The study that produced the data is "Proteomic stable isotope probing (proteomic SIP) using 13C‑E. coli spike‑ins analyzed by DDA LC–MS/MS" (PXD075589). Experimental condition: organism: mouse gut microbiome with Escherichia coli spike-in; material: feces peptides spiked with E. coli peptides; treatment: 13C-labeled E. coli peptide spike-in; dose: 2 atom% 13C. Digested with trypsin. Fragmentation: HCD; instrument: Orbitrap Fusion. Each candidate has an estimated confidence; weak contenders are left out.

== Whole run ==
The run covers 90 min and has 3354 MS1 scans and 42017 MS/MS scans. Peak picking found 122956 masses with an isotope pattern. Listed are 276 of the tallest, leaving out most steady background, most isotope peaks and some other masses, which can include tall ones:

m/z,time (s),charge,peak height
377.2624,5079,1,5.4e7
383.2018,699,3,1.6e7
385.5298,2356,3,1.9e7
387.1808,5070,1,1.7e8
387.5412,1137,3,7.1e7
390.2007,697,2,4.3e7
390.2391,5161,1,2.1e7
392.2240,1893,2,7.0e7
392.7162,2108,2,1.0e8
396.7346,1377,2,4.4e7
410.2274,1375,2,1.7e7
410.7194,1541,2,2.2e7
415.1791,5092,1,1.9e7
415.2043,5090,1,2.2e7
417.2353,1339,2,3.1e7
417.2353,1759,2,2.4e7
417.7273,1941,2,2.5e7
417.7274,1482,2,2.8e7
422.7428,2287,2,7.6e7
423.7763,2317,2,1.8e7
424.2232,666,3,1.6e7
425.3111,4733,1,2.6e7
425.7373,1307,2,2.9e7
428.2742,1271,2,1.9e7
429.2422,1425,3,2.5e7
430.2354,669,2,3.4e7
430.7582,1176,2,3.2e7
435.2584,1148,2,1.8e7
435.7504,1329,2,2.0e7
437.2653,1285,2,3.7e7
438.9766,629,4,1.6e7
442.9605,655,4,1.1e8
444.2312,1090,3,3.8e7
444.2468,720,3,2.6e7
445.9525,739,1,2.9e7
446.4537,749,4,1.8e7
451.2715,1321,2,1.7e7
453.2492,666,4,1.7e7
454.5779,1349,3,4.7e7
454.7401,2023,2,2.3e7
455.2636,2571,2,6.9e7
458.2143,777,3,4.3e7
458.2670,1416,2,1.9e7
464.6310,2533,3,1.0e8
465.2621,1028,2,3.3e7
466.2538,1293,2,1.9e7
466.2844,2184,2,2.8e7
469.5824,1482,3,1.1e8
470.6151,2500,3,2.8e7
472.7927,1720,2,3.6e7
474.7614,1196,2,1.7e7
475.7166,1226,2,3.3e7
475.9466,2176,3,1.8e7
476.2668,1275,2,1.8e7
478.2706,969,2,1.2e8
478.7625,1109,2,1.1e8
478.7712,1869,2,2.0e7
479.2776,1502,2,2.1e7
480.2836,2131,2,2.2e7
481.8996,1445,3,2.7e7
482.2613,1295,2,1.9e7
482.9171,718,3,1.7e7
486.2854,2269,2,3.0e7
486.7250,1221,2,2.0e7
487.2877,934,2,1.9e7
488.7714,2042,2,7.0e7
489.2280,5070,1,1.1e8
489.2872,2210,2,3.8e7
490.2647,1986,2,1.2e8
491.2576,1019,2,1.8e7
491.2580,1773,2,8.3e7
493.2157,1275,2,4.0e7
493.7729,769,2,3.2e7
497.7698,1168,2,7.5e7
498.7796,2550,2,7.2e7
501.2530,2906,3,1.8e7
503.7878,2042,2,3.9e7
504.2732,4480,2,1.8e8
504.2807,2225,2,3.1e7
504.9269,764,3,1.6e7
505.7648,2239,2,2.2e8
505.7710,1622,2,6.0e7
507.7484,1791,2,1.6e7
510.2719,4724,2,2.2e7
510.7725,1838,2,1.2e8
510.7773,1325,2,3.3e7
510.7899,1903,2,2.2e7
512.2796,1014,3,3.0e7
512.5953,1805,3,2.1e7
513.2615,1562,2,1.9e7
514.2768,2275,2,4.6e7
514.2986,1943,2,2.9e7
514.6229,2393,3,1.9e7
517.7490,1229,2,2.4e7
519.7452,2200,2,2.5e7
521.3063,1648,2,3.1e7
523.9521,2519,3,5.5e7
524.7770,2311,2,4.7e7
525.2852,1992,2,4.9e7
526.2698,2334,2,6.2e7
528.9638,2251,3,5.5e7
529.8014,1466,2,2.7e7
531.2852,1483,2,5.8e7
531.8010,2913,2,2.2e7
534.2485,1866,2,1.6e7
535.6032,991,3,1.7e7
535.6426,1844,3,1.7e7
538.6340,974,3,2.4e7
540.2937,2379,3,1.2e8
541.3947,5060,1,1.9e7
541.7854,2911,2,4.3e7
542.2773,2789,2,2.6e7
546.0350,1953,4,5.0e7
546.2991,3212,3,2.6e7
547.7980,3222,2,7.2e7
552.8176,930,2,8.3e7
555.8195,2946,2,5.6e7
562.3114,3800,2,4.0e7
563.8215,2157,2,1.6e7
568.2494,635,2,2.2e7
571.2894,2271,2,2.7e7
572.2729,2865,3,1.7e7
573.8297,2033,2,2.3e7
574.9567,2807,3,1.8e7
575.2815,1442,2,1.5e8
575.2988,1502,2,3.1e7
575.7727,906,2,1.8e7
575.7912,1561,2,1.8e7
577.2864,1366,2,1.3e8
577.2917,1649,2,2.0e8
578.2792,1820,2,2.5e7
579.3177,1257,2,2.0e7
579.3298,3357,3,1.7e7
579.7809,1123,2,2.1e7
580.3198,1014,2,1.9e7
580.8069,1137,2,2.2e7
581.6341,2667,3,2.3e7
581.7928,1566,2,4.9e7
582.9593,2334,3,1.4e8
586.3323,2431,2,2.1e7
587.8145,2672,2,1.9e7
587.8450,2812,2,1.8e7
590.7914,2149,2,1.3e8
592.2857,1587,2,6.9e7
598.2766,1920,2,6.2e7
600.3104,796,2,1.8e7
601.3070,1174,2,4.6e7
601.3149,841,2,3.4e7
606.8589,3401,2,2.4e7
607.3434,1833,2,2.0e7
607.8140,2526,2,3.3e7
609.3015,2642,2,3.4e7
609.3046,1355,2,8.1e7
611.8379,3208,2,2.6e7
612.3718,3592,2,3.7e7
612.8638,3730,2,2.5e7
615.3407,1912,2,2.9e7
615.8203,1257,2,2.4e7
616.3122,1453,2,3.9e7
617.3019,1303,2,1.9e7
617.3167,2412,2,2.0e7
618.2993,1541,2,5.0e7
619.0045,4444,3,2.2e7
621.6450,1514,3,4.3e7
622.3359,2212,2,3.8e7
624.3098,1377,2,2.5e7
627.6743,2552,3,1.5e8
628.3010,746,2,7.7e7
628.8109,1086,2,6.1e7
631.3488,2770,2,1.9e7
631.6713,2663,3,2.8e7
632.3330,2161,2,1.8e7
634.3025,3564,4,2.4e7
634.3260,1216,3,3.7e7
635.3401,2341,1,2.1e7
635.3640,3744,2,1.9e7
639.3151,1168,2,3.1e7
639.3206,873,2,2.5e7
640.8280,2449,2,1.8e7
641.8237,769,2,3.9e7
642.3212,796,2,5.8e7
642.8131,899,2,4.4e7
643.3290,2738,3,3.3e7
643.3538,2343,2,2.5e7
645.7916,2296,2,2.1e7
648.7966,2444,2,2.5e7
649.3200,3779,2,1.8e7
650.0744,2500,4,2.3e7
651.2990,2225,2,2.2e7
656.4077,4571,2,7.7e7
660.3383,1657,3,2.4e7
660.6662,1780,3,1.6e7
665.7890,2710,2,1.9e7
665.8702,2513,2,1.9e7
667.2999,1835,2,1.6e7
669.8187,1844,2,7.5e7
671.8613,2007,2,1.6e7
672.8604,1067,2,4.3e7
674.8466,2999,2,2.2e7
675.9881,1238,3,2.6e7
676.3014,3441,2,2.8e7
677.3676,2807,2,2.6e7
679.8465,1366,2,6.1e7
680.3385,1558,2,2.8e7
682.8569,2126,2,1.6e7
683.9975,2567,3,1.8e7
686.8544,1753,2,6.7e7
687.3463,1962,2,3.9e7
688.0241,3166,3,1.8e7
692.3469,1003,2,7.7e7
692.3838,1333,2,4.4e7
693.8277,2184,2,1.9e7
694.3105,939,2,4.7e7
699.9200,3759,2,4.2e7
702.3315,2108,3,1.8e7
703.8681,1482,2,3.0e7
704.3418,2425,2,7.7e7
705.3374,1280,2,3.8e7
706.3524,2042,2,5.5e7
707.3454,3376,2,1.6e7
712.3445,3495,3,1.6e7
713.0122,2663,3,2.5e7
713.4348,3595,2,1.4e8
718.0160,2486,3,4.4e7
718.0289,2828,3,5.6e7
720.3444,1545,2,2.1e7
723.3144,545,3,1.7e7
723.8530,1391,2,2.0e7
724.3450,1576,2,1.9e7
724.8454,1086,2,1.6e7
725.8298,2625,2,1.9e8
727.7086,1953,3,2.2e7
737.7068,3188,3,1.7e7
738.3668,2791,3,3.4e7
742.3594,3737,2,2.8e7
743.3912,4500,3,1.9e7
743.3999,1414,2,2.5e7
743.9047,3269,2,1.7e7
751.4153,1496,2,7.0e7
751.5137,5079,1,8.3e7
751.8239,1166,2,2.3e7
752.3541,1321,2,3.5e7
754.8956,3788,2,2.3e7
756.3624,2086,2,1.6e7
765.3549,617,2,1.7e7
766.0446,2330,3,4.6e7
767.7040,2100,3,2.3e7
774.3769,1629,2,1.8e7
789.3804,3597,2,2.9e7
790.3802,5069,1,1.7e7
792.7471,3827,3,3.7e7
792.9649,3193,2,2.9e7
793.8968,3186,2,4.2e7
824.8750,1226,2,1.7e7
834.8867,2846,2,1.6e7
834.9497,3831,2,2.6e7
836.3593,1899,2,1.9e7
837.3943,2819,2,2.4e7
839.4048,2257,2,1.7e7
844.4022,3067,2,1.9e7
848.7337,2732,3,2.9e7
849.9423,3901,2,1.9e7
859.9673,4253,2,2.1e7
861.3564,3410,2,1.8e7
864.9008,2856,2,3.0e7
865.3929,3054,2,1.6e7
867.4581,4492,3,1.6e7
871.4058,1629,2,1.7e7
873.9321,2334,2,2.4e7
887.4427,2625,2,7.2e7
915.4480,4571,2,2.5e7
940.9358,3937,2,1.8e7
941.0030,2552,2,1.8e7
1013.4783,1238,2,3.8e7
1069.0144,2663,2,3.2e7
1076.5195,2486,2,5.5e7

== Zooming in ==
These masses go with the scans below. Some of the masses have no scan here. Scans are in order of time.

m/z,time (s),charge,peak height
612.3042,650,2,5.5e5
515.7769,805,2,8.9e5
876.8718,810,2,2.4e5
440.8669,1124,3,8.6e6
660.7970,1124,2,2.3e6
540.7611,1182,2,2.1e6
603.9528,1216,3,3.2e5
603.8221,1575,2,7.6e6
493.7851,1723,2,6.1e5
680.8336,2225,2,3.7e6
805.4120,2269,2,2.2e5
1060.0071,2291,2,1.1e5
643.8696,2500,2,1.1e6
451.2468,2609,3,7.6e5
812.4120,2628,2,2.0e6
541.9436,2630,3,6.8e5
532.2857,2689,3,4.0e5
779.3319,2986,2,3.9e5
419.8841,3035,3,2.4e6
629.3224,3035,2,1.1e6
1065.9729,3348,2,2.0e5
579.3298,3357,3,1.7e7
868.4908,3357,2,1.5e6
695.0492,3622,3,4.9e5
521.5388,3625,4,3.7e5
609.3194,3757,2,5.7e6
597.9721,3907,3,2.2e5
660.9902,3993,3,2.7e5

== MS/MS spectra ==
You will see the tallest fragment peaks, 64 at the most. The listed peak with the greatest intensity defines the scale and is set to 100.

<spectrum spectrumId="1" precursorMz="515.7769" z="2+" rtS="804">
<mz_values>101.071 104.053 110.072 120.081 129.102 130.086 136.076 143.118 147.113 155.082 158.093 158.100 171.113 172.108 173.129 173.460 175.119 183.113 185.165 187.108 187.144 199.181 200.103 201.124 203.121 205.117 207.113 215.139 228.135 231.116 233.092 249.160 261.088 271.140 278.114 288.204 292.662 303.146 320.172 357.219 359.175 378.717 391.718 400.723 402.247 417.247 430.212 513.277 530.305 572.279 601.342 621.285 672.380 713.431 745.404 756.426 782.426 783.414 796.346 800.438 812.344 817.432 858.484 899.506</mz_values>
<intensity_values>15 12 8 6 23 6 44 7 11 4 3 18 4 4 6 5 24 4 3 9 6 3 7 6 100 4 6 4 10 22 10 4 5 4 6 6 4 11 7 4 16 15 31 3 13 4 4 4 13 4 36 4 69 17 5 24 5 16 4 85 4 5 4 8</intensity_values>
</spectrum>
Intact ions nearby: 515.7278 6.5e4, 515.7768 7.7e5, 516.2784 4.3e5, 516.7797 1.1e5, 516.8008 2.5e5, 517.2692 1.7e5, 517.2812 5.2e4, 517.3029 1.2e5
Best match: MVQAAQNLR [99%]
Peak labels: 175.119 y(1) +R; 288.204 y(2) +L; 402.247 y(3) +N; 530.305 y(4) +Q; 601.342 y(5) +A; 672.380 y(6) +A; 800.438 y(7) +Q; 400.723 y(7)++; 899.506 y(8) +V; 231.116 b(2) +MV; 359.175 b(3) +Q; 430.212 b(4) +A; 158.093 y(1)-NH3; 513.277 y(4)-NH3; 292.662 y(5)-NH3++; 783.414 y(7)-NH3; 203.121 a(2); 172.108 int. QA-CO; 200.103 int. QA; 228.135 int. VQ; 271.140 int. QAA; 101.071 immonium Q; 104.053 immonium M

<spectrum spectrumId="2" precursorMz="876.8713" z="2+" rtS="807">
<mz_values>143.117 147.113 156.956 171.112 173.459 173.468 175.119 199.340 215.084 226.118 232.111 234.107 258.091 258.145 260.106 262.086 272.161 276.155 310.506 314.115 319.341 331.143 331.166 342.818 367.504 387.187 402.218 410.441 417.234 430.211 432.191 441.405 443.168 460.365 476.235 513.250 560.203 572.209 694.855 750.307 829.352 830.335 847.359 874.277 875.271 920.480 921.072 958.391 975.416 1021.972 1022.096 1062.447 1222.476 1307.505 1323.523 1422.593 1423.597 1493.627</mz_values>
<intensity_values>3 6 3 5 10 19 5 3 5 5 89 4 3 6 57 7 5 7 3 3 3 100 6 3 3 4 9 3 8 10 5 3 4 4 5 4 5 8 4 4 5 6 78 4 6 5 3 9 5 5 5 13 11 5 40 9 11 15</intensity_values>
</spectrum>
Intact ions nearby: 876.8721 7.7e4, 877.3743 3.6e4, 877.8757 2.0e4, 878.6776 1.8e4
Best match: C[Carbamidomethyl]VAVTC[Carbamidomethyl]SQPC[Carbamidomethyl]NAEEK [99%]
Peak labels: 147.113 y(1) +K; 276.155 y(2) +E; 476.235 y(4) +AE; 750.307 y(6) +C[Carbamidomethyl]N; 847.359 y(7) +P; 975.416 y(8) +Q; 1062.447 y(9) +S; 1222.476 y(10) +C[Carbamidomethyl]; 1323.523 y(11) +T; 1422.593 y(12) +V; 1493.627 y(13) +A; 260.106 b(2) +C[Carbamidomethyl]V; 331.143 b(3) +A; 430.211 b(4) +V; 258.145 y(2)-H2O; 387.187 y(3)-H2O; 829.352 y(7)-H2O; 830.335 y(7)-NH3; 958.391 y(8)-NH3; 513.250 b(5)-H2O; 232.111 a(2); 402.218 a(4); 143.117 int. VA-CO; 171.112 int. VA; 226.118 int. QP; 258.091 int. PC[Carbamidomethyl]; 262.086 int. TC[Carbamidomethyl]; 272.161 int. AVT; 432.191 int. AVTC[Carbamidomethyl]; 443.168 int. PC[Carbamidomethyl]NA; 572.209 int. PC[Carbamidomethyl]NAE; 1423.597 y(12) iso1

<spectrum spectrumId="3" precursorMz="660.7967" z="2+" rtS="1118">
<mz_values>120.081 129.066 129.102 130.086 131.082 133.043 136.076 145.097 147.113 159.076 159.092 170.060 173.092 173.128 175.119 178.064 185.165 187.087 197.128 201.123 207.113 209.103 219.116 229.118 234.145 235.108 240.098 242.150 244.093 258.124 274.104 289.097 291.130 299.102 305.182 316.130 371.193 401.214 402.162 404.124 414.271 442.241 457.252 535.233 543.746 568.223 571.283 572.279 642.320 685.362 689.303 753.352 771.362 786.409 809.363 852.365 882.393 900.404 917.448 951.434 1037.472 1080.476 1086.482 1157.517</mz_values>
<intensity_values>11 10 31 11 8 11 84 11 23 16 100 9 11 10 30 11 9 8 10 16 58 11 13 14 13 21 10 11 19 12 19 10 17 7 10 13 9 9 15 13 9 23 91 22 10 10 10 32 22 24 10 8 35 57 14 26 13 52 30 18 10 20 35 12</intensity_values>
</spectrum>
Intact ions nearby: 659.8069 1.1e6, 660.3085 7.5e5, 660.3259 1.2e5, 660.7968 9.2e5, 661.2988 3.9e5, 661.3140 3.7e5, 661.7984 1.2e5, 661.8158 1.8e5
Best match: YAWEEAEHASK [99%]
Peak labels: 147.113 y(1) +K; 234.145 y(2) +S; 305.182 y(3) +A; 442.241 y(4) +H; 571.283 y(5) +E; 642.320 y(6) +A; 771.362 y(7) +E; 900.404 y(8) +E; 1086.482 y(9) +W; 543.746 y(9)++; 1157.517 y(10) +A; 235.108 b(2) +YA; 129.102 y(1)-H2O; 130.086 y(1)-NH3; 753.352 y(7)-H2O; 882.393 y(8)-H2O; 207.113 a(2); 131.082 int. AS-CO; 159.076 int. AS; 209.103 int. HA; 258.124 int. AW; 316.130 int. WE; 136.076 immonium Y; 159.092 immonium W

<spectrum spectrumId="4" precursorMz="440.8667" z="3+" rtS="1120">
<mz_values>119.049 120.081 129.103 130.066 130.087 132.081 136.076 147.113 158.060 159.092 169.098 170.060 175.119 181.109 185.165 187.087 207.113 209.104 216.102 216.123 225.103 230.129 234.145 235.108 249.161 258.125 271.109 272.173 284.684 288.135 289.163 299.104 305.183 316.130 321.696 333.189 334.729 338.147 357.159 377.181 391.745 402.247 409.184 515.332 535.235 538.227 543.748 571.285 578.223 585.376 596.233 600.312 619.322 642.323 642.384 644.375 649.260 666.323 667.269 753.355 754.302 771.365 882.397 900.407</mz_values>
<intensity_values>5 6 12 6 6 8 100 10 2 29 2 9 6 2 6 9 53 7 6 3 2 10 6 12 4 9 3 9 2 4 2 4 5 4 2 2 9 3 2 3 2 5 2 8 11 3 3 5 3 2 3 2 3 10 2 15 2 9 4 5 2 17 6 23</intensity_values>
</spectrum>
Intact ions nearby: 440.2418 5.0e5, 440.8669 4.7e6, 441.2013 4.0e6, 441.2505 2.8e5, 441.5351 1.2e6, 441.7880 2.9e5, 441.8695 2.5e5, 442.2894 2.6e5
Same neutral mass as scan 3, in a different charge state and at about the same time. Shared peaks include that scan's y(1), y(2), y(3), y(5), y(6), y(7), y(8) and y(9)++.
Best match: YAWEEAEHASK [99%]
Peak labels: 147.113 y(1) +K; 234.145 y(2) +S; 305.183 y(3) +A; 571.285 y(5) +EH; 642.323 y(6) +A; 771.365 y(7) +E; 900.407 y(8) +E; 543.748 y(9)++ +W; 235.108 b(2) +YA; 129.103 y(1)-H2O; 130.087 y(1)-NH3; 753.355 y(7)-H2O; 377.181 y(7)-H2O++; 882.397 y(8)-H2O; 535.235 y(9)-NH3++; 207.113 a(2); 181.109 int. HA-CO; 209.104 int. HA; 230.129 int. AW-CO; 258.125 int. AW; 288.135 int. WE-CO; 316.130 int. WE; 338.147 int. AEH; 409.184 int. AEHA; 136.076 immonium Y; 159.092 immonium W

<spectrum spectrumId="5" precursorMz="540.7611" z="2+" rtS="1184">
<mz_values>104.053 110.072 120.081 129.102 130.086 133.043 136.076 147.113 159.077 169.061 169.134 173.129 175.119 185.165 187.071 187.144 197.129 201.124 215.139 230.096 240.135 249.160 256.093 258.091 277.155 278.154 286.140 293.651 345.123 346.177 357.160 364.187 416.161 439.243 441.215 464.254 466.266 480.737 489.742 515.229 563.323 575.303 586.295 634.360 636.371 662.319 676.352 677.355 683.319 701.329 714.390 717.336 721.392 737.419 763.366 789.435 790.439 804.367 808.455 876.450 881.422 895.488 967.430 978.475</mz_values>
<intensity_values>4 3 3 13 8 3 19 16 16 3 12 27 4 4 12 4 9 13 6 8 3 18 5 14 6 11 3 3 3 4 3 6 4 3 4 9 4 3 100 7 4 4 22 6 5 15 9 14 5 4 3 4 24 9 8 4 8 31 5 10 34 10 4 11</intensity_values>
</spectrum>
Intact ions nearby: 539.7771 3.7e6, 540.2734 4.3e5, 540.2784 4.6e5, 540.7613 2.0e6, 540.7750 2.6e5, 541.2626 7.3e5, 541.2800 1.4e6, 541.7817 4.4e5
Best match: LYSMPENAR [98%]
Peak labels: 175.119 y(1) +R; 586.295 y(5); 293.651 y(5)++; 717.336 y(6) +M; 804.367 y(7) +S; 967.430 y(8) +Y; 277.155 b(2) +LY; 364.187 b(3) +S; 346.177 b(3)-H2O; 249.160 a(2); 104.053 immonium M; 136.076 immonium Y
Probably mixed in: VPC[Carbamidomethyl]SAVSVMK, 2+, precursor 539.28. Ions: 147.113 y(1); 197.129 b(2); 278.154 y(2); 357.160 b(3); 464.254 y(4); 515.229 b(5); 563.323 y(5); 634.360 y(6); 701.329 b(7); 721.392 y(7); 881.422 y(8); 978.475 y(9)

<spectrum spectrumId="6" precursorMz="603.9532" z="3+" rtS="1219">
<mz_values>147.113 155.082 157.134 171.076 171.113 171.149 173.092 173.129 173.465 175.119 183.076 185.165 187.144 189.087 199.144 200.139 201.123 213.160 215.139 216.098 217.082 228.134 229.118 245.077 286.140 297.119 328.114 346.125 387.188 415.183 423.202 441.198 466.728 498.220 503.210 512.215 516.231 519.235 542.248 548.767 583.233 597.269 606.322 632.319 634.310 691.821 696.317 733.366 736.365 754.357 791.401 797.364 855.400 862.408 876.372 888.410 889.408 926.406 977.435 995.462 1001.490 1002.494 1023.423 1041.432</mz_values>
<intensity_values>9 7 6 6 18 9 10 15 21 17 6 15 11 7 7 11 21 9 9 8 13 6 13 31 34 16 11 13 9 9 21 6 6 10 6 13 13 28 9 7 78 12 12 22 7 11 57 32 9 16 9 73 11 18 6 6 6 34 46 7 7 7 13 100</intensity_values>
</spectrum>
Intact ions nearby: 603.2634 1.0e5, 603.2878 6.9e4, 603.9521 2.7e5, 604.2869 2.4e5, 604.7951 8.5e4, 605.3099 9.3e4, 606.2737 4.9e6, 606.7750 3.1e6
Best match: EANLDAIHDTVHEM[Oxidation]AK [90%]
Peak labels: 147.113 y(1) +K; 542.248 y(9)++; 634.310 y(11)++ +AI; 691.821 y(12)++ +D; 200.139 y(2)-H2O; 201.123 y(2)-NH3; 183.076 b(2)-H2O; 297.119 b(3)-H2O; 173.092 a(2)

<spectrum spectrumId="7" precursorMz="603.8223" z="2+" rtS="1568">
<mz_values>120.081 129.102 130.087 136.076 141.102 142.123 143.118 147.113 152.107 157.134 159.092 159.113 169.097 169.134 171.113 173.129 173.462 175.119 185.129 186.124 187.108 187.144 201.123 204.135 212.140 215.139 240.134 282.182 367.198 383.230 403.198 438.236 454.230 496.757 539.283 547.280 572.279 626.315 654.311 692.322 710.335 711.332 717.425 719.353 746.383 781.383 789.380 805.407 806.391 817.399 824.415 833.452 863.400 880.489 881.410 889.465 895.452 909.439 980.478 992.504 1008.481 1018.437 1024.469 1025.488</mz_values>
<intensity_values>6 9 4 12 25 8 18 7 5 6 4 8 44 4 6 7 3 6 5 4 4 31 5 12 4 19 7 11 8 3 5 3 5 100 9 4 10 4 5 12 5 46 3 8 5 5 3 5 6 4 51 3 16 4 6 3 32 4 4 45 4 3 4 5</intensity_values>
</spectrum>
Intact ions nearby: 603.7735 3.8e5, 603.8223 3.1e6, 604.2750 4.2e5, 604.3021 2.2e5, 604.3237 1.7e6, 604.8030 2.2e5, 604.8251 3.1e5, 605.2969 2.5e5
Best match: LTPAIGDTAYGK [99%]
Peak labels: 147.113 y(1) +K; 204.135 y(2) +G; 367.198 y(3) +Y; 438.236 y(4) +A; 539.283 y(5) +T; 654.311 y(6) +D; 711.332 y(7) +G; 824.415 y(8) +I; 895.452 y(9) +A; 992.504 y(10) +P; 496.757 y(10)++; 547.280 y(11)++ +T; 215.139 b(2) +LT; 383.230 b(4) +PA; 129.102 y(1)-H2O; 130.087 y(1)-NH3; 186.124 y(2)-H2O; 187.108 y(2)-NH3; 187.144 a(2); 141.102 int. PA-CO; 143.118 int. IG-CO; 157.134 int. AI-CO; 169.097 int. PA; 171.113 int. IG; 185.129 int. AI; 282.182 int. PAI; 454.230 int. PAIGD; 136.076 immonium Y

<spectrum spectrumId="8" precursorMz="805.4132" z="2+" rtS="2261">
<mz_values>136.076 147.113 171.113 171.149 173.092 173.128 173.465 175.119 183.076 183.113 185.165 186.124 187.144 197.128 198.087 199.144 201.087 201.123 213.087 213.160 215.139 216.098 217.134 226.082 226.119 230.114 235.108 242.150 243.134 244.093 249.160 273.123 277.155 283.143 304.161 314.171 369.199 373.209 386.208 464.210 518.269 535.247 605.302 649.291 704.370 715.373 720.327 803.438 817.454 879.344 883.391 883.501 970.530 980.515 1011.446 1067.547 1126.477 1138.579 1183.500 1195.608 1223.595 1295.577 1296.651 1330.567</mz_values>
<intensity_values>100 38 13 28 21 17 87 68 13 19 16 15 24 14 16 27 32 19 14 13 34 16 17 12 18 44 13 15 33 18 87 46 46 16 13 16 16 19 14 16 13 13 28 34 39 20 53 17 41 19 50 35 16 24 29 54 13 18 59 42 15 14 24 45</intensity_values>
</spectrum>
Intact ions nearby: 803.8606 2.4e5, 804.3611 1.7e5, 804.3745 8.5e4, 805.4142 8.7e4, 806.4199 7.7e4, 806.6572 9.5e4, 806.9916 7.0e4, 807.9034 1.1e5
Best match: EALTGASYIVSSGGAAR [99%]
Peak labels: 175.119 y(1) +R; 518.269 y(6); 605.302 y(7) +S; 704.370 y(8) +V; 817.454 y(9) +I; 980.515 y(10) +Y; 1067.547 y(11) +S; 1138.579 y(12) +A; 1195.608 y(13) +G; 1296.651 y(14) +T; 201.087 b(2) +EA; 314.171 b(3) +L; 183.076 b(2)-H2O; 173.092 a(2); 198.087 int. GAS-H2O; 216.098 int. GAS; 230.114 int. TGA; 136.076 immonium Y

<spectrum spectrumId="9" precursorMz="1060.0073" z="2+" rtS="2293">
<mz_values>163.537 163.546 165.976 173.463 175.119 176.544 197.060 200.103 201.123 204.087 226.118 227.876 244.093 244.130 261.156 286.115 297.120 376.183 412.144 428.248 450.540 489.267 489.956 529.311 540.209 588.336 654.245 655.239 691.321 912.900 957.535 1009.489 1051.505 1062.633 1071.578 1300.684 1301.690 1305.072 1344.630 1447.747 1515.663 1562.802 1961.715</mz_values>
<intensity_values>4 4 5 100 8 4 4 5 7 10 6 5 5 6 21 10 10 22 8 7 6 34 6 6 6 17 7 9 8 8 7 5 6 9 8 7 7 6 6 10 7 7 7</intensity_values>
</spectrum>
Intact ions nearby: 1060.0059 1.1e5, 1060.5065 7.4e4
Best match: QANDQDFTQNQQLVLDNK [99%]
Peak labels: 261.156 y(2) +NK; 376.183 y(3) +D; 489.267 y(4) +L; 588.336 y(5) +V; 957.535 y(8) +QQL; 1071.578 y(9) +N; 1300.684 y(11) +TQ; 1447.747 y(12) +F; 200.103 b(2) +QA; 244.130 y(2)-NH3; 297.120 b(3)-NH3; 412.144 b(4)-NH3; 540.209 b(5)-NH3; 654.245 b(6)-H2O; 244.093 int. DQ; 1301.690 y(11) iso1

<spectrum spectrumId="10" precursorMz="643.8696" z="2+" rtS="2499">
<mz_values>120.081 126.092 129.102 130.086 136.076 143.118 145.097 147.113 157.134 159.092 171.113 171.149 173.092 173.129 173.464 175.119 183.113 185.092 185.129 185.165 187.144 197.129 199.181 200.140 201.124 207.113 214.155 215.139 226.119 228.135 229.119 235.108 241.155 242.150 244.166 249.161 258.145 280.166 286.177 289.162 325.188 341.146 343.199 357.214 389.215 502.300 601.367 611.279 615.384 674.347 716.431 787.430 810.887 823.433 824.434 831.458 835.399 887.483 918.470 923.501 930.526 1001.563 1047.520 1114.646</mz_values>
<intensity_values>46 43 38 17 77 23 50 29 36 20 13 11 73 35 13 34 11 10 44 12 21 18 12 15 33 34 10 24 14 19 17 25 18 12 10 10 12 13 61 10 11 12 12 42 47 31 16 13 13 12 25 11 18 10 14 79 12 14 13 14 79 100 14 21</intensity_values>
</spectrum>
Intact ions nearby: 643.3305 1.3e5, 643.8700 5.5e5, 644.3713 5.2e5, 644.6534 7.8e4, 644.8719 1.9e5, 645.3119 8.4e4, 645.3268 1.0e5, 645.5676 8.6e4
Best match: TAIAVDTILNQK [99%]
Peak labels: 147.113 y(1) +K; 389.215 y(3) +NQ; 502.300 y(4) +L; 615.384 y(5) +I; 716.431 y(6) +T; 831.458 y(7) +D; 930.526 y(8) +V; 1001.563 y(9) +A; 1114.646 y(10) +I; 173.092 b(2) +TA; 286.177 b(3) +I; 357.214 b(4) +A; 129.102 y(1)-H2O; 130.086 y(1)-NH3; 258.145 y(2)-NH3; 145.097 a(2); 143.118 int. AV-CO; 157.134 int. AI-CO; 171.113 int. AV; 185.129 int. AI; 187.144 int. TI-CO; 197.129 int. TI-H2O; 200.140 int. LN-CO; 215.139 int. TI; 228.135 int. LN

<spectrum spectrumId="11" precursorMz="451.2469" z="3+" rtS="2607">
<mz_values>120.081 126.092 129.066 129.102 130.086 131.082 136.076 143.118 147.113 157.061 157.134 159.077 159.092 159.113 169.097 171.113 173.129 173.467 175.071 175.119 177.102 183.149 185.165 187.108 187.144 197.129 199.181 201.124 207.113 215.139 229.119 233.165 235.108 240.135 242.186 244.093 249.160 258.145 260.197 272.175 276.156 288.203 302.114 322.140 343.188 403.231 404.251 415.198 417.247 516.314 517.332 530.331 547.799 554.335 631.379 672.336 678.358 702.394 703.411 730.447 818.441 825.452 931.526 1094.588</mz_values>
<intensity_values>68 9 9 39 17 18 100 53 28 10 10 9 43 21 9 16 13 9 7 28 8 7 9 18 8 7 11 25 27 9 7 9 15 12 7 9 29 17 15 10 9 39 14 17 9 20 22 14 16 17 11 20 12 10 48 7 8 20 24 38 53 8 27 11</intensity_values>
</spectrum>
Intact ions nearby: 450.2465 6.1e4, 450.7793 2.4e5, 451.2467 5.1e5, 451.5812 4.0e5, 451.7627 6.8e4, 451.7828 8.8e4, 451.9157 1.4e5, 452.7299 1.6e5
Best match: VSAYIDWIKEK [99%]
Peak labels: 147.113 y(1) +K; 276.156 y(2) +E; 404.251 y(3) +K; 517.332 y(4) +I; 703.411 y(5) +W; 818.441 y(6) +D; 931.526 y(7) +I; 1094.588 y(8) +Y; 547.799 y(8)++; 187.108 b(2) +VS; 258.145 b(3) +A; 129.102 y(1)-H2O; 130.086 y(1)-NH3; 169.097 b(2)-H2O; 240.135 b(3)-H2O; 159.113 a(2); 322.140 int. SAY; 415.198 int. IDW; 136.076 immonium Y; 159.092 immonium W

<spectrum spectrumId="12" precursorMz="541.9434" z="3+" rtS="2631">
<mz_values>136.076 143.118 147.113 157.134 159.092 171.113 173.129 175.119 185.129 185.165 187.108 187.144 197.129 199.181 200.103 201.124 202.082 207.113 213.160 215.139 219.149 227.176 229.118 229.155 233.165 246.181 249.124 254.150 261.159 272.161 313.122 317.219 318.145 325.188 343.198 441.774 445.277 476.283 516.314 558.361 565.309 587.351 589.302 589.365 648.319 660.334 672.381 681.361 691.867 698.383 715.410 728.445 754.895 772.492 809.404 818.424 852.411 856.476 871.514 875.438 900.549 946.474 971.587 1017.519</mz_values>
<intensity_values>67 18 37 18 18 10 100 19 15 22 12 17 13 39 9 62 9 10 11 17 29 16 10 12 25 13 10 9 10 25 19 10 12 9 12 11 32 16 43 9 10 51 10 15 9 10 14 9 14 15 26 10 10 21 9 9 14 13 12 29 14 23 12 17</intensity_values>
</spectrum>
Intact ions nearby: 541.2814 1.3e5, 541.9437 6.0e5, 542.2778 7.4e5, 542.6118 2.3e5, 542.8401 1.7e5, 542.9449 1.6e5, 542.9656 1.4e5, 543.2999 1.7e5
Best match: SLAAYTAAC[Carbamidomethyl]QAAGAAVK [99%]
Peak labels: 147.113 y(1) +K; 246.181 y(2) +V; 317.219 y(3) +A; 445.277 y(5) +GA; 516.314 y(6) +A; 587.351 y(7) +A; 715.410 y(8) +Q; 875.438 y(9) +C[Carbamidomethyl]; 946.474 y(10) +A; 1017.519 y(11) +A; 201.124 b(2) +SL; 272.161 b(3) +A; 343.198 b(4) +A; 229.155 y(2)-NH3; 698.383 y(8)-NH3; 254.150 b(3)-H2O; 325.188 b(4)-H2O; 589.302 b(6)-H2O; 660.334 b(7)-H2O; 173.129 a(2); 143.118 int. AV-CO; 157.134 int. LA-CO; 171.113 int. AV; 185.129 int. LA; 200.103 int. QA; 136.076 immonium Y

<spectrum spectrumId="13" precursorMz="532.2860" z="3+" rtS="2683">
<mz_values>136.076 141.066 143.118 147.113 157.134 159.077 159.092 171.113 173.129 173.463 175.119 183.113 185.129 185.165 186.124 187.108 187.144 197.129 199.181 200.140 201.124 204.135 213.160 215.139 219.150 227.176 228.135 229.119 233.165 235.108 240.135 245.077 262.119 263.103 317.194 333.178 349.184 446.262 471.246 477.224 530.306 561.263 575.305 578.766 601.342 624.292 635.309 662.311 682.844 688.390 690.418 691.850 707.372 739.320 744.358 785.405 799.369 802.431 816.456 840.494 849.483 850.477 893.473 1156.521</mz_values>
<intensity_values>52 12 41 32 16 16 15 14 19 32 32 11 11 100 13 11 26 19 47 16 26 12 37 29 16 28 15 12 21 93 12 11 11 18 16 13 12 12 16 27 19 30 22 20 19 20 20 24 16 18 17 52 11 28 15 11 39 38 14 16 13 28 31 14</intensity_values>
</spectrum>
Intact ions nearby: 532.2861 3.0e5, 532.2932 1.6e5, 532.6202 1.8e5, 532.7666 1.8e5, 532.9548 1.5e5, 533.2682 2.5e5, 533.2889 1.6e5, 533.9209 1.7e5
Best match: VILIDEIHTPDSSR [99%]
Peak labels: 175.119 y(1) +R; 349.184 y(3) +SS; 561.263 y(5) +PD; 662.311 y(6) +T; 799.369 y(7) +H; 1156.521 y(10) +DEI; 578.766 y(10)++; 635.309 y(11)++ +I; 691.850 y(12)++ +L; 213.160 b(2) +VI; 682.844 y(12)-H2O++; 185.165 a(2); 471.246 int. LIDE

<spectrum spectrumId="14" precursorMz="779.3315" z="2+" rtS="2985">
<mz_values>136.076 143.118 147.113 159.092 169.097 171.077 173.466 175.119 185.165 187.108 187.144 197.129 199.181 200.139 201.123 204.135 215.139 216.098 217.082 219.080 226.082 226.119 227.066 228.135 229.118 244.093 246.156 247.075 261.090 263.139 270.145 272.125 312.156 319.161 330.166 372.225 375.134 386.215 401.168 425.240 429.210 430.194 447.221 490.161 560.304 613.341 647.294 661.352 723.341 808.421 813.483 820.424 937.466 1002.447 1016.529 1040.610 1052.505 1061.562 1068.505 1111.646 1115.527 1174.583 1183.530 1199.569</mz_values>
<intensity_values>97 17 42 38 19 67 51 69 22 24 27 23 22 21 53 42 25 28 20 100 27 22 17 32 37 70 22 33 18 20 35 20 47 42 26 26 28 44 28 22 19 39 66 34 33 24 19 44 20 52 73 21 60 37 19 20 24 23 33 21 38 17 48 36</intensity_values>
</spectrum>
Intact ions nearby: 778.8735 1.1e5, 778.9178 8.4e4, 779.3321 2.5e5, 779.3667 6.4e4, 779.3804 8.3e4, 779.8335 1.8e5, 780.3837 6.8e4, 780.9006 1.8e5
Best match: DMQDMEFTVQEGK [99%]
Peak labels: 147.113 y(1) +K; 204.135 y(2) +G; 560.304 y(5) +VQE; 661.352 y(6) +T; 808.421 y(7) +F; 937.466 y(8) +E; 1068.505 y(9) +M; 1183.530 y(10) +D; 247.075 b(2) +DM; 375.134 b(3) +Q; 490.161 b(4) +D; 187.108 y(2)-NH3; 647.294 y(11)-H2O++; 219.080 a(2)

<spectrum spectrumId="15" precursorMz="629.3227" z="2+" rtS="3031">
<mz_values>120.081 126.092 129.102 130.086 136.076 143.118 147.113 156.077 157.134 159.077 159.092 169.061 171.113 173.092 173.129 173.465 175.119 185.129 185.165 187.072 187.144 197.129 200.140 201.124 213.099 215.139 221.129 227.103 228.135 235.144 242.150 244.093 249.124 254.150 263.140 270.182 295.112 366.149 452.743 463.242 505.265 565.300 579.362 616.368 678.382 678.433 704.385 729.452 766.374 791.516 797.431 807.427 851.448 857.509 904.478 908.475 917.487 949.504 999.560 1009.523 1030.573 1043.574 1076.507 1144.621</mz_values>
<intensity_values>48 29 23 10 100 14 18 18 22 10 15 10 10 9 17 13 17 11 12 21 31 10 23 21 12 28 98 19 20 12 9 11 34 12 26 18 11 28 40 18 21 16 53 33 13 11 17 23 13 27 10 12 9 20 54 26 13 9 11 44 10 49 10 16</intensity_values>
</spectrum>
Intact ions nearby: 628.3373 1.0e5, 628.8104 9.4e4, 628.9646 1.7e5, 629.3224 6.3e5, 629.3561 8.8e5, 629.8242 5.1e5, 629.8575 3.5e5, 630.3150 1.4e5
Best match: TFTGFLQHLGH [99%]
Peak labels: 156.077 y(1) +H; 213.099 y(2) +G; 463.242 y(4) +HL; 704.385 y(6) +LQ; 851.448 y(7) +F; 908.475 y(8) +G; 1009.523 y(9) +T; 505.265 y(9)++; 249.124 b(2) +TF; 221.129 a(2); 120.081 immonium F

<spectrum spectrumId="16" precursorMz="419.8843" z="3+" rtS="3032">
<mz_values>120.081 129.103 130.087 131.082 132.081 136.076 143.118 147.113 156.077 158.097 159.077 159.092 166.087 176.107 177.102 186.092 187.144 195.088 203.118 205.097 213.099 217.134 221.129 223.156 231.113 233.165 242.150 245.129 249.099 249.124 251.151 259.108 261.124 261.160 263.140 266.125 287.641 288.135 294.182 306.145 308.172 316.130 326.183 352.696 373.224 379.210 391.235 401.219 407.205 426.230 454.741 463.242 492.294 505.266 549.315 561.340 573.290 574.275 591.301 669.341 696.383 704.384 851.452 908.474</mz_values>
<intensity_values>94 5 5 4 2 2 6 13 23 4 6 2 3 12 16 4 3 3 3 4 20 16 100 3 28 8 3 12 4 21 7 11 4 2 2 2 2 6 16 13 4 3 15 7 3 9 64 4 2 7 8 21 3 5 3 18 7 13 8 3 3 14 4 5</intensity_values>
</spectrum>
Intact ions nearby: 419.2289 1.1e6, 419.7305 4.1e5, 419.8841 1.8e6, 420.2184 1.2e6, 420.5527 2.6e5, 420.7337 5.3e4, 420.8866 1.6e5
The same neutral mass as scan 15, in a different charge state and at about the same time. The peaks in common include scan 15's b(2), y(1), y(2), y(4), y(6), y(7), y(8) and y(9)++.
Best match: TFTGFLQHLGH [99%]
Peak labels: 156.077 y(1) +H; 213.099 y(2) +G; 326.183 y(3) +L; 463.242 y(4) +H; 591.301 y(5) +Q; 704.384 y(6) +L; 352.696 y(6)++; 851.452 y(7) +F; 426.230 y(7)++; 908.474 y(8) +G; 454.741 y(8)++; 505.266 y(9)++ +T; 249.124 b(2) +TF; 195.088 y(2)-H2O; 308.172 y(3)-H2O; 574.275 y(5)-NH3; 287.641 y(5)-NH3++; 231.113 b(2)-H2O; 221.129 a(2); 131.082 int. TG-CO; 159.077 int. TG; 177.102 int. GF-CO; 205.097 int. GF; 223.156 int. HL-CO; 233.165 int. FL-CO; 242.150 int. LQ; 251.151 int. HL; 261.160 int. FL; 266.125 int. QH; 288.135 int. FTG-H2O; 306.145 int. FTG; 379.210 int. LQH; 492.294 int. LQHL; 120.081 immonium F

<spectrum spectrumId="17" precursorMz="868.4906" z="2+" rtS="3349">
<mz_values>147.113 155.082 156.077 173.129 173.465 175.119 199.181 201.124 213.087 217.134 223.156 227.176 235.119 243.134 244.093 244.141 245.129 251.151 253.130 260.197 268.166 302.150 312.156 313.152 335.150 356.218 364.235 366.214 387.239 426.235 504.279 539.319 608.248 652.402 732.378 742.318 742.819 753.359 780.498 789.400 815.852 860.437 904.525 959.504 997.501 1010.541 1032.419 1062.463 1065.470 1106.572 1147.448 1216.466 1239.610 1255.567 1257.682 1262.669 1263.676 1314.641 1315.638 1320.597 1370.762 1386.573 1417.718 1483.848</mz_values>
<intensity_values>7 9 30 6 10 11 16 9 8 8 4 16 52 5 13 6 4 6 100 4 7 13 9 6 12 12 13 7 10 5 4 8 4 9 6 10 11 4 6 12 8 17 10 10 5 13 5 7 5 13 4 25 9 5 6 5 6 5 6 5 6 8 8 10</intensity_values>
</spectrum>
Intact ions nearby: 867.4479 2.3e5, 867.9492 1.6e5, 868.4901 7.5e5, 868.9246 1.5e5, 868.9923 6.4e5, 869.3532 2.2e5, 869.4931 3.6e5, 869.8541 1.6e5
Best match: ILEFNSKPNTLLLPH [99%]
Peak labels: 156.077 y(1) +H; 253.130 y(2) +P; 366.214 y(3) +L; 904.525 y(8); 227.176 b(2) +IL; 356.218 b(3) +E; 1257.682 b(11); 1370.762 b(12) +L; 1483.848 b(13) +L; 235.119 y(2)-H2O; 199.181 a(2); 313.152 int. PNT; 426.235 int. PNTL; 539.319 int. PNTLL; 652.402 int. PNTLLL

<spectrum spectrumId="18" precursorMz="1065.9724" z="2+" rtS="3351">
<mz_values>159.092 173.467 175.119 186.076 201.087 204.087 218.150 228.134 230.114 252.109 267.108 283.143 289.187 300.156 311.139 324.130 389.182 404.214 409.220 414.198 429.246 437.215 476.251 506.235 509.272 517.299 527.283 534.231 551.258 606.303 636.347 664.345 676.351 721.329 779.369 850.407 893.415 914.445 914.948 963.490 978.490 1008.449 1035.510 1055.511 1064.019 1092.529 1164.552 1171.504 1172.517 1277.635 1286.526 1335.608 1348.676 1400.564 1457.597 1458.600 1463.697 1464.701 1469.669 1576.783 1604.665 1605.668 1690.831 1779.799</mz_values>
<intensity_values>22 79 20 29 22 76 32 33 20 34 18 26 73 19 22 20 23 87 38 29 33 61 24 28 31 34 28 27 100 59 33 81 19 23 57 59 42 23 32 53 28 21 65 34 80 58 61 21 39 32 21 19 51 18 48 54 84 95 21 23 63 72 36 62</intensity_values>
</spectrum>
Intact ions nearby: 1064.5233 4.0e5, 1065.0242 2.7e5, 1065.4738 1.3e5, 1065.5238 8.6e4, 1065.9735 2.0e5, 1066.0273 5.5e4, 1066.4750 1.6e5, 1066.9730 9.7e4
Best match: EAINVFGNDYDTADGTC[Carbamidomethyl]IR [99%]
Peak labels: 175.119 y(1) +R; 606.303 y(5); 721.329 y(6) +D; 893.415 y(8) +TA; 1008.449 y(9) +D; 1171.504 y(10) +Y; 1286.526 y(11) +D; 1400.564 y(12) +N; 1457.597 y(13) +G; 1604.665 y(14) +F; 201.087 b(2) +EA; 527.283 b(5) +INV; 509.272 b(5)-H2O; 1458.600 y(13) iso1; 1605.668 y(14) iso1

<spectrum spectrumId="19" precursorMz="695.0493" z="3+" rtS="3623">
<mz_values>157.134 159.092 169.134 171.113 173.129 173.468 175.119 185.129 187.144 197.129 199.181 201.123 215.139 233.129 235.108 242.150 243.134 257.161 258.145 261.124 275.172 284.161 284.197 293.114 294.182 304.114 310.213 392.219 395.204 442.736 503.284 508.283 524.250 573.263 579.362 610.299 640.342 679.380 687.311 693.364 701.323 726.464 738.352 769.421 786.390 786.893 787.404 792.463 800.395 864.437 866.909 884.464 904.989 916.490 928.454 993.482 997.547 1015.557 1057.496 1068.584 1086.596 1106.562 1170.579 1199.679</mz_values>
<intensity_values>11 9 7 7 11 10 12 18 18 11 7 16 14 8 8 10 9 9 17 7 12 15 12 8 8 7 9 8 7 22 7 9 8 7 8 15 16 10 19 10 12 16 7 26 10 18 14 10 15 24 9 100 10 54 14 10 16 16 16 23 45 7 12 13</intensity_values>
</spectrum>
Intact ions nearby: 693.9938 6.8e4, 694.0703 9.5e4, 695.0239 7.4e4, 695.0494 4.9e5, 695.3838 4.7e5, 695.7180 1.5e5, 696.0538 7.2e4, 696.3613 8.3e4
Best match: KLQVNGEFVALPFHLDQK [99%]
Peak labels: 275.172 y(2) +QK; 503.284 y(4) +LD; 640.342 y(5) +H; 787.404 y(6) +F; 884.464 y(7) +P; 442.736 y(7)++; 997.547 y(8) +L; 1068.584 y(9) +A; 769.421 b(7); 916.490 b(8) +F; 1015.557 b(9) +V; 508.283 b(9)++; 1086.596 b(10) +A; 1199.679 b(11) +L; 904.989 b(16)++; 257.161 y(2)-H2O; 258.145 y(2)-NH3; 157.134 int. AL-CO; 171.113 int. VA; 185.129 int. AL; 242.150 int. LQ; 284.197 int. VAL; 610.299 int. PFHLD

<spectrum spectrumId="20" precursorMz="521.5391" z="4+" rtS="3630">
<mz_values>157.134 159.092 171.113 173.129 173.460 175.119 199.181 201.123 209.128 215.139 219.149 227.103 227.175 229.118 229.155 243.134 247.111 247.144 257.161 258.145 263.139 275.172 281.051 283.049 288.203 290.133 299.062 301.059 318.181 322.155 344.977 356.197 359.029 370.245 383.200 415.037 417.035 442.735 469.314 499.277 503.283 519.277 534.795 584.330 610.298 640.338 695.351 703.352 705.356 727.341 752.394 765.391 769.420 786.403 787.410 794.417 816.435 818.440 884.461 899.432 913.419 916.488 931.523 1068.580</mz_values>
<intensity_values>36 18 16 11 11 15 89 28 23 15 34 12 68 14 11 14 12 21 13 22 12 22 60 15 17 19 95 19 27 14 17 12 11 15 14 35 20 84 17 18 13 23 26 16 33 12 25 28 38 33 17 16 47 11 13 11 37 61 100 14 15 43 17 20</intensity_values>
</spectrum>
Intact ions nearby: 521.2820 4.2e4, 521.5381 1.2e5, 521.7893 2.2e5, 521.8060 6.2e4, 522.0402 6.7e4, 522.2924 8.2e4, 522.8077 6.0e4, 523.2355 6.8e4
The same neutral mass as scan 19, at another charge and at about the same time. The peaks in common include scan 19's b(8), y(2), y(4), y(5), y(6), y(7), y(7)++ and y(9).
Best match: KLQVNGEFVALPFHLDQK [99%]
Peak labels: 275.172 y(2) +QK; 503.283 y(4) +LD; 640.338 y(5) +H; 787.410 y(6) +F; 263.139 y(6)+++; 884.461 y(7) +P; 442.735 y(7)++; 499.277 y(8)++ +L; 1068.580 y(9) +A; 534.795 y(9)++; 584.330 y(10)++ +V; 370.245 b(3) +KLQ; 469.314 b(4) +V; 769.420 b(7) +NGE; 916.488 b(8) +F; 257.161 y(2)-H2O; 258.145 y(2)-NH3; 752.394 b(7)-NH3; 318.181 int. FVA; 610.298 int. PFHLD

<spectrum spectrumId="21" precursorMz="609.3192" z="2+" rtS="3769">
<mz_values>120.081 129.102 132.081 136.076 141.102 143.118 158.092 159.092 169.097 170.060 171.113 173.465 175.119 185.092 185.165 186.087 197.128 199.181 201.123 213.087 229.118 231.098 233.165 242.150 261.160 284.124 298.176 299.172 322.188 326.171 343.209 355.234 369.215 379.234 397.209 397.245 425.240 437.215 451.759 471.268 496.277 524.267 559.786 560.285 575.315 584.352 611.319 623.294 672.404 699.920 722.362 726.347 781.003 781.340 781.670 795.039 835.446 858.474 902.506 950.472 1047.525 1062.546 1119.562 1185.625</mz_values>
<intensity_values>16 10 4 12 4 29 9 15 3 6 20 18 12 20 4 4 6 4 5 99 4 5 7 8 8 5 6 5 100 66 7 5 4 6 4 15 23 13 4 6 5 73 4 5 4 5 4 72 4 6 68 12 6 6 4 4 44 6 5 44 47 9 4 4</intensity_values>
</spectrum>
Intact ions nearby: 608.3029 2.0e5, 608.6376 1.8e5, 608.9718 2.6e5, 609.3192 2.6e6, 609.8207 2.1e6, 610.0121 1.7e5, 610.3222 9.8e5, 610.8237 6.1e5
Best match: VAPDIVWDFR [99%]
Peak labels: 175.119 y(1) +R; 322.188 y(2) +F; 437.215 y(3) +D; 623.294 y(4) +W; 722.362 y(5) +V; 835.446 y(6) +I; 950.472 y(7) +D; 1047.525 y(8) +P; 524.267 y(8)++; 559.786 y(9)++ +A; 171.113 b(2) +VA; 496.277 b(5) +PDI; 158.092 y(1)-NH3; 143.118 a(2); 141.102 int. AP-CO; 169.097 int. AP; 185.092 int. PD-CO; 201.123 int. DI-CO; 213.087 int. PD; 229.118 int. DI; 284.124 int. APD; 326.171 int. PDI; 397.209 int. APDI; 425.240 int. PDIV; 611.319 int. PDIVW; 726.347 int. PDIVWD; 120.081 immonium F; 159.092 immonium W; 560.285 y(9)++ iso1

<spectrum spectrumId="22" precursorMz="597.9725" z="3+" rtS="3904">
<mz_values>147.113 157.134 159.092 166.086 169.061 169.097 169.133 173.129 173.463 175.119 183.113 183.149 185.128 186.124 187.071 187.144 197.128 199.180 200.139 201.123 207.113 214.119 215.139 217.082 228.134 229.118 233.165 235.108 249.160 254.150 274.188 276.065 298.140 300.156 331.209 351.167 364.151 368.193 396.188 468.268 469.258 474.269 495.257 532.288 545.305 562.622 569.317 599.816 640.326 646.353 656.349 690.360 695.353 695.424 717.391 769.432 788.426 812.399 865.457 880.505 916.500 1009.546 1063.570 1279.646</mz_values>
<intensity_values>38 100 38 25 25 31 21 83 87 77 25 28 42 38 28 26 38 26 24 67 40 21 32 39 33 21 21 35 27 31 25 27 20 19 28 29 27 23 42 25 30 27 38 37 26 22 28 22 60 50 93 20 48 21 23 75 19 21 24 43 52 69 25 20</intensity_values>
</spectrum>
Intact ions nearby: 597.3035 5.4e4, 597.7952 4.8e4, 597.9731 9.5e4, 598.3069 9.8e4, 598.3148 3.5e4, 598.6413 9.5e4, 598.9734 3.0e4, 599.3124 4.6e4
Best match: EGLNVSEFFLSTHGVR [99%]
Peak labels: 175.119 y(1) +R; 274.188 y(2) +V; 331.209 y(3) +G; 468.268 y(4) +H; 569.317 y(5) +T; 656.349 y(6) +S; 769.432 y(7) +L; 916.500 y(8) +F; 1063.570 y(9) +F; 532.288 y(9)++; 1279.646 y(11) +SE; 640.326 y(11)++; 187.071 b(2) +EG; 300.156 b(3) +L; 169.061 b(2)-H2O; 396.188 b(4)-H2O; 495.257 b(5)-H2O; 364.151 int. SEF

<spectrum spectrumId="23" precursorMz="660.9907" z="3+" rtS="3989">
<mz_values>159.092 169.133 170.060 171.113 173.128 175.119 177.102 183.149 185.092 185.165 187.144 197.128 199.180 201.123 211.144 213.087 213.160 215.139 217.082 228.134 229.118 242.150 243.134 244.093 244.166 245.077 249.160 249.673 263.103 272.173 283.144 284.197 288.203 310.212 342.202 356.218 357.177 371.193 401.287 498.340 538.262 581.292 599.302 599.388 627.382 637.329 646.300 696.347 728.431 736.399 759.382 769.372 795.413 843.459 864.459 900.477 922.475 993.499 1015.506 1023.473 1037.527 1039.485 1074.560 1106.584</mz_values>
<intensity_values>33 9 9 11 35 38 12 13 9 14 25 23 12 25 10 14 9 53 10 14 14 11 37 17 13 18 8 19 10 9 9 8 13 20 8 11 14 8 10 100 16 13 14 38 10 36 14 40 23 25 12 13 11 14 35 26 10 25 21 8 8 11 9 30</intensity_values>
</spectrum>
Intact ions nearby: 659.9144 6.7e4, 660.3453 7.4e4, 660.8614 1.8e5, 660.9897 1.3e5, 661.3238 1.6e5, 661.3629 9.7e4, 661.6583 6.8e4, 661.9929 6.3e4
Best match: ELLNEYGFDGDETPIIR [99%]
Peak labels: 175.119 y(1) +R; 288.203 y(2) +I; 401.287 y(3) +I; 498.340 y(4) +P; 249.673 y(4)++; 599.388 y(5) +T; 728.431 y(6) +E; 843.459 y(7) +D; 900.477 y(8) +G; 1015.506 y(9) +D; 243.134 b(2) +EL; 356.218 b(3) +L; 599.302 b(5) +NE; 581.292 b(5)-H2O; 215.139 a(2); 357.177 int. LNE

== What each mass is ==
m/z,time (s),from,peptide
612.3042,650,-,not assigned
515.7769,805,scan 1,MVQAAQNLR
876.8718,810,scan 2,C[Carbamidomethyl]VAVTC[Carbamidomethyl]SQPC[Carbamidomethyl]NAEEK
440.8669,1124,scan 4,YAWEEAEHASK
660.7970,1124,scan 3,YAWEEAEHASK
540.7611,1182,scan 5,LYSMPENAR
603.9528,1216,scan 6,EANLDAIHDTVHEM[Oxidation]AK
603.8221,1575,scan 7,LTPAIGDTAYGK
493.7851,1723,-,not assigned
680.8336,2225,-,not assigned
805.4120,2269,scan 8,EALTGASYIVSSGGAAR
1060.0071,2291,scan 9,QANDQDFTQNQQLVLDNK
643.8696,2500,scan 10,TAIAVDTILNQK
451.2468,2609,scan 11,VSAYIDWIKEK
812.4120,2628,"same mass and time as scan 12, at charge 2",SLAAYTAAC[Carbamidomethyl]QAAGAAVK
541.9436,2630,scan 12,SLAAYTAAC[Carbamidomethyl]QAAGAAVK
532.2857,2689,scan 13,VILIDEIHTPDSSR
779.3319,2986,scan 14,DMQDMEFTVQEGK
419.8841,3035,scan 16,TFTGFLQHLGH
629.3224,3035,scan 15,TFTGFLQHLGH
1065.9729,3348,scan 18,EAINVFGNDYDTADGTC[Carbamidomethyl]IR
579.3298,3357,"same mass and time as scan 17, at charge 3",ILEFNSKPNTLLLPH
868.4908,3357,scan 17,ILEFNSKPNTLLLPH
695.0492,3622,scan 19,KLQVNGEFVALPFHLDQK
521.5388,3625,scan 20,KLQVNGEFVALPFHLDQK
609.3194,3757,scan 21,VAPDIVWDFR
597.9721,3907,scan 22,EGLNVSEFFLSTHGVR
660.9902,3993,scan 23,ELLNEYGFDGDETPIIR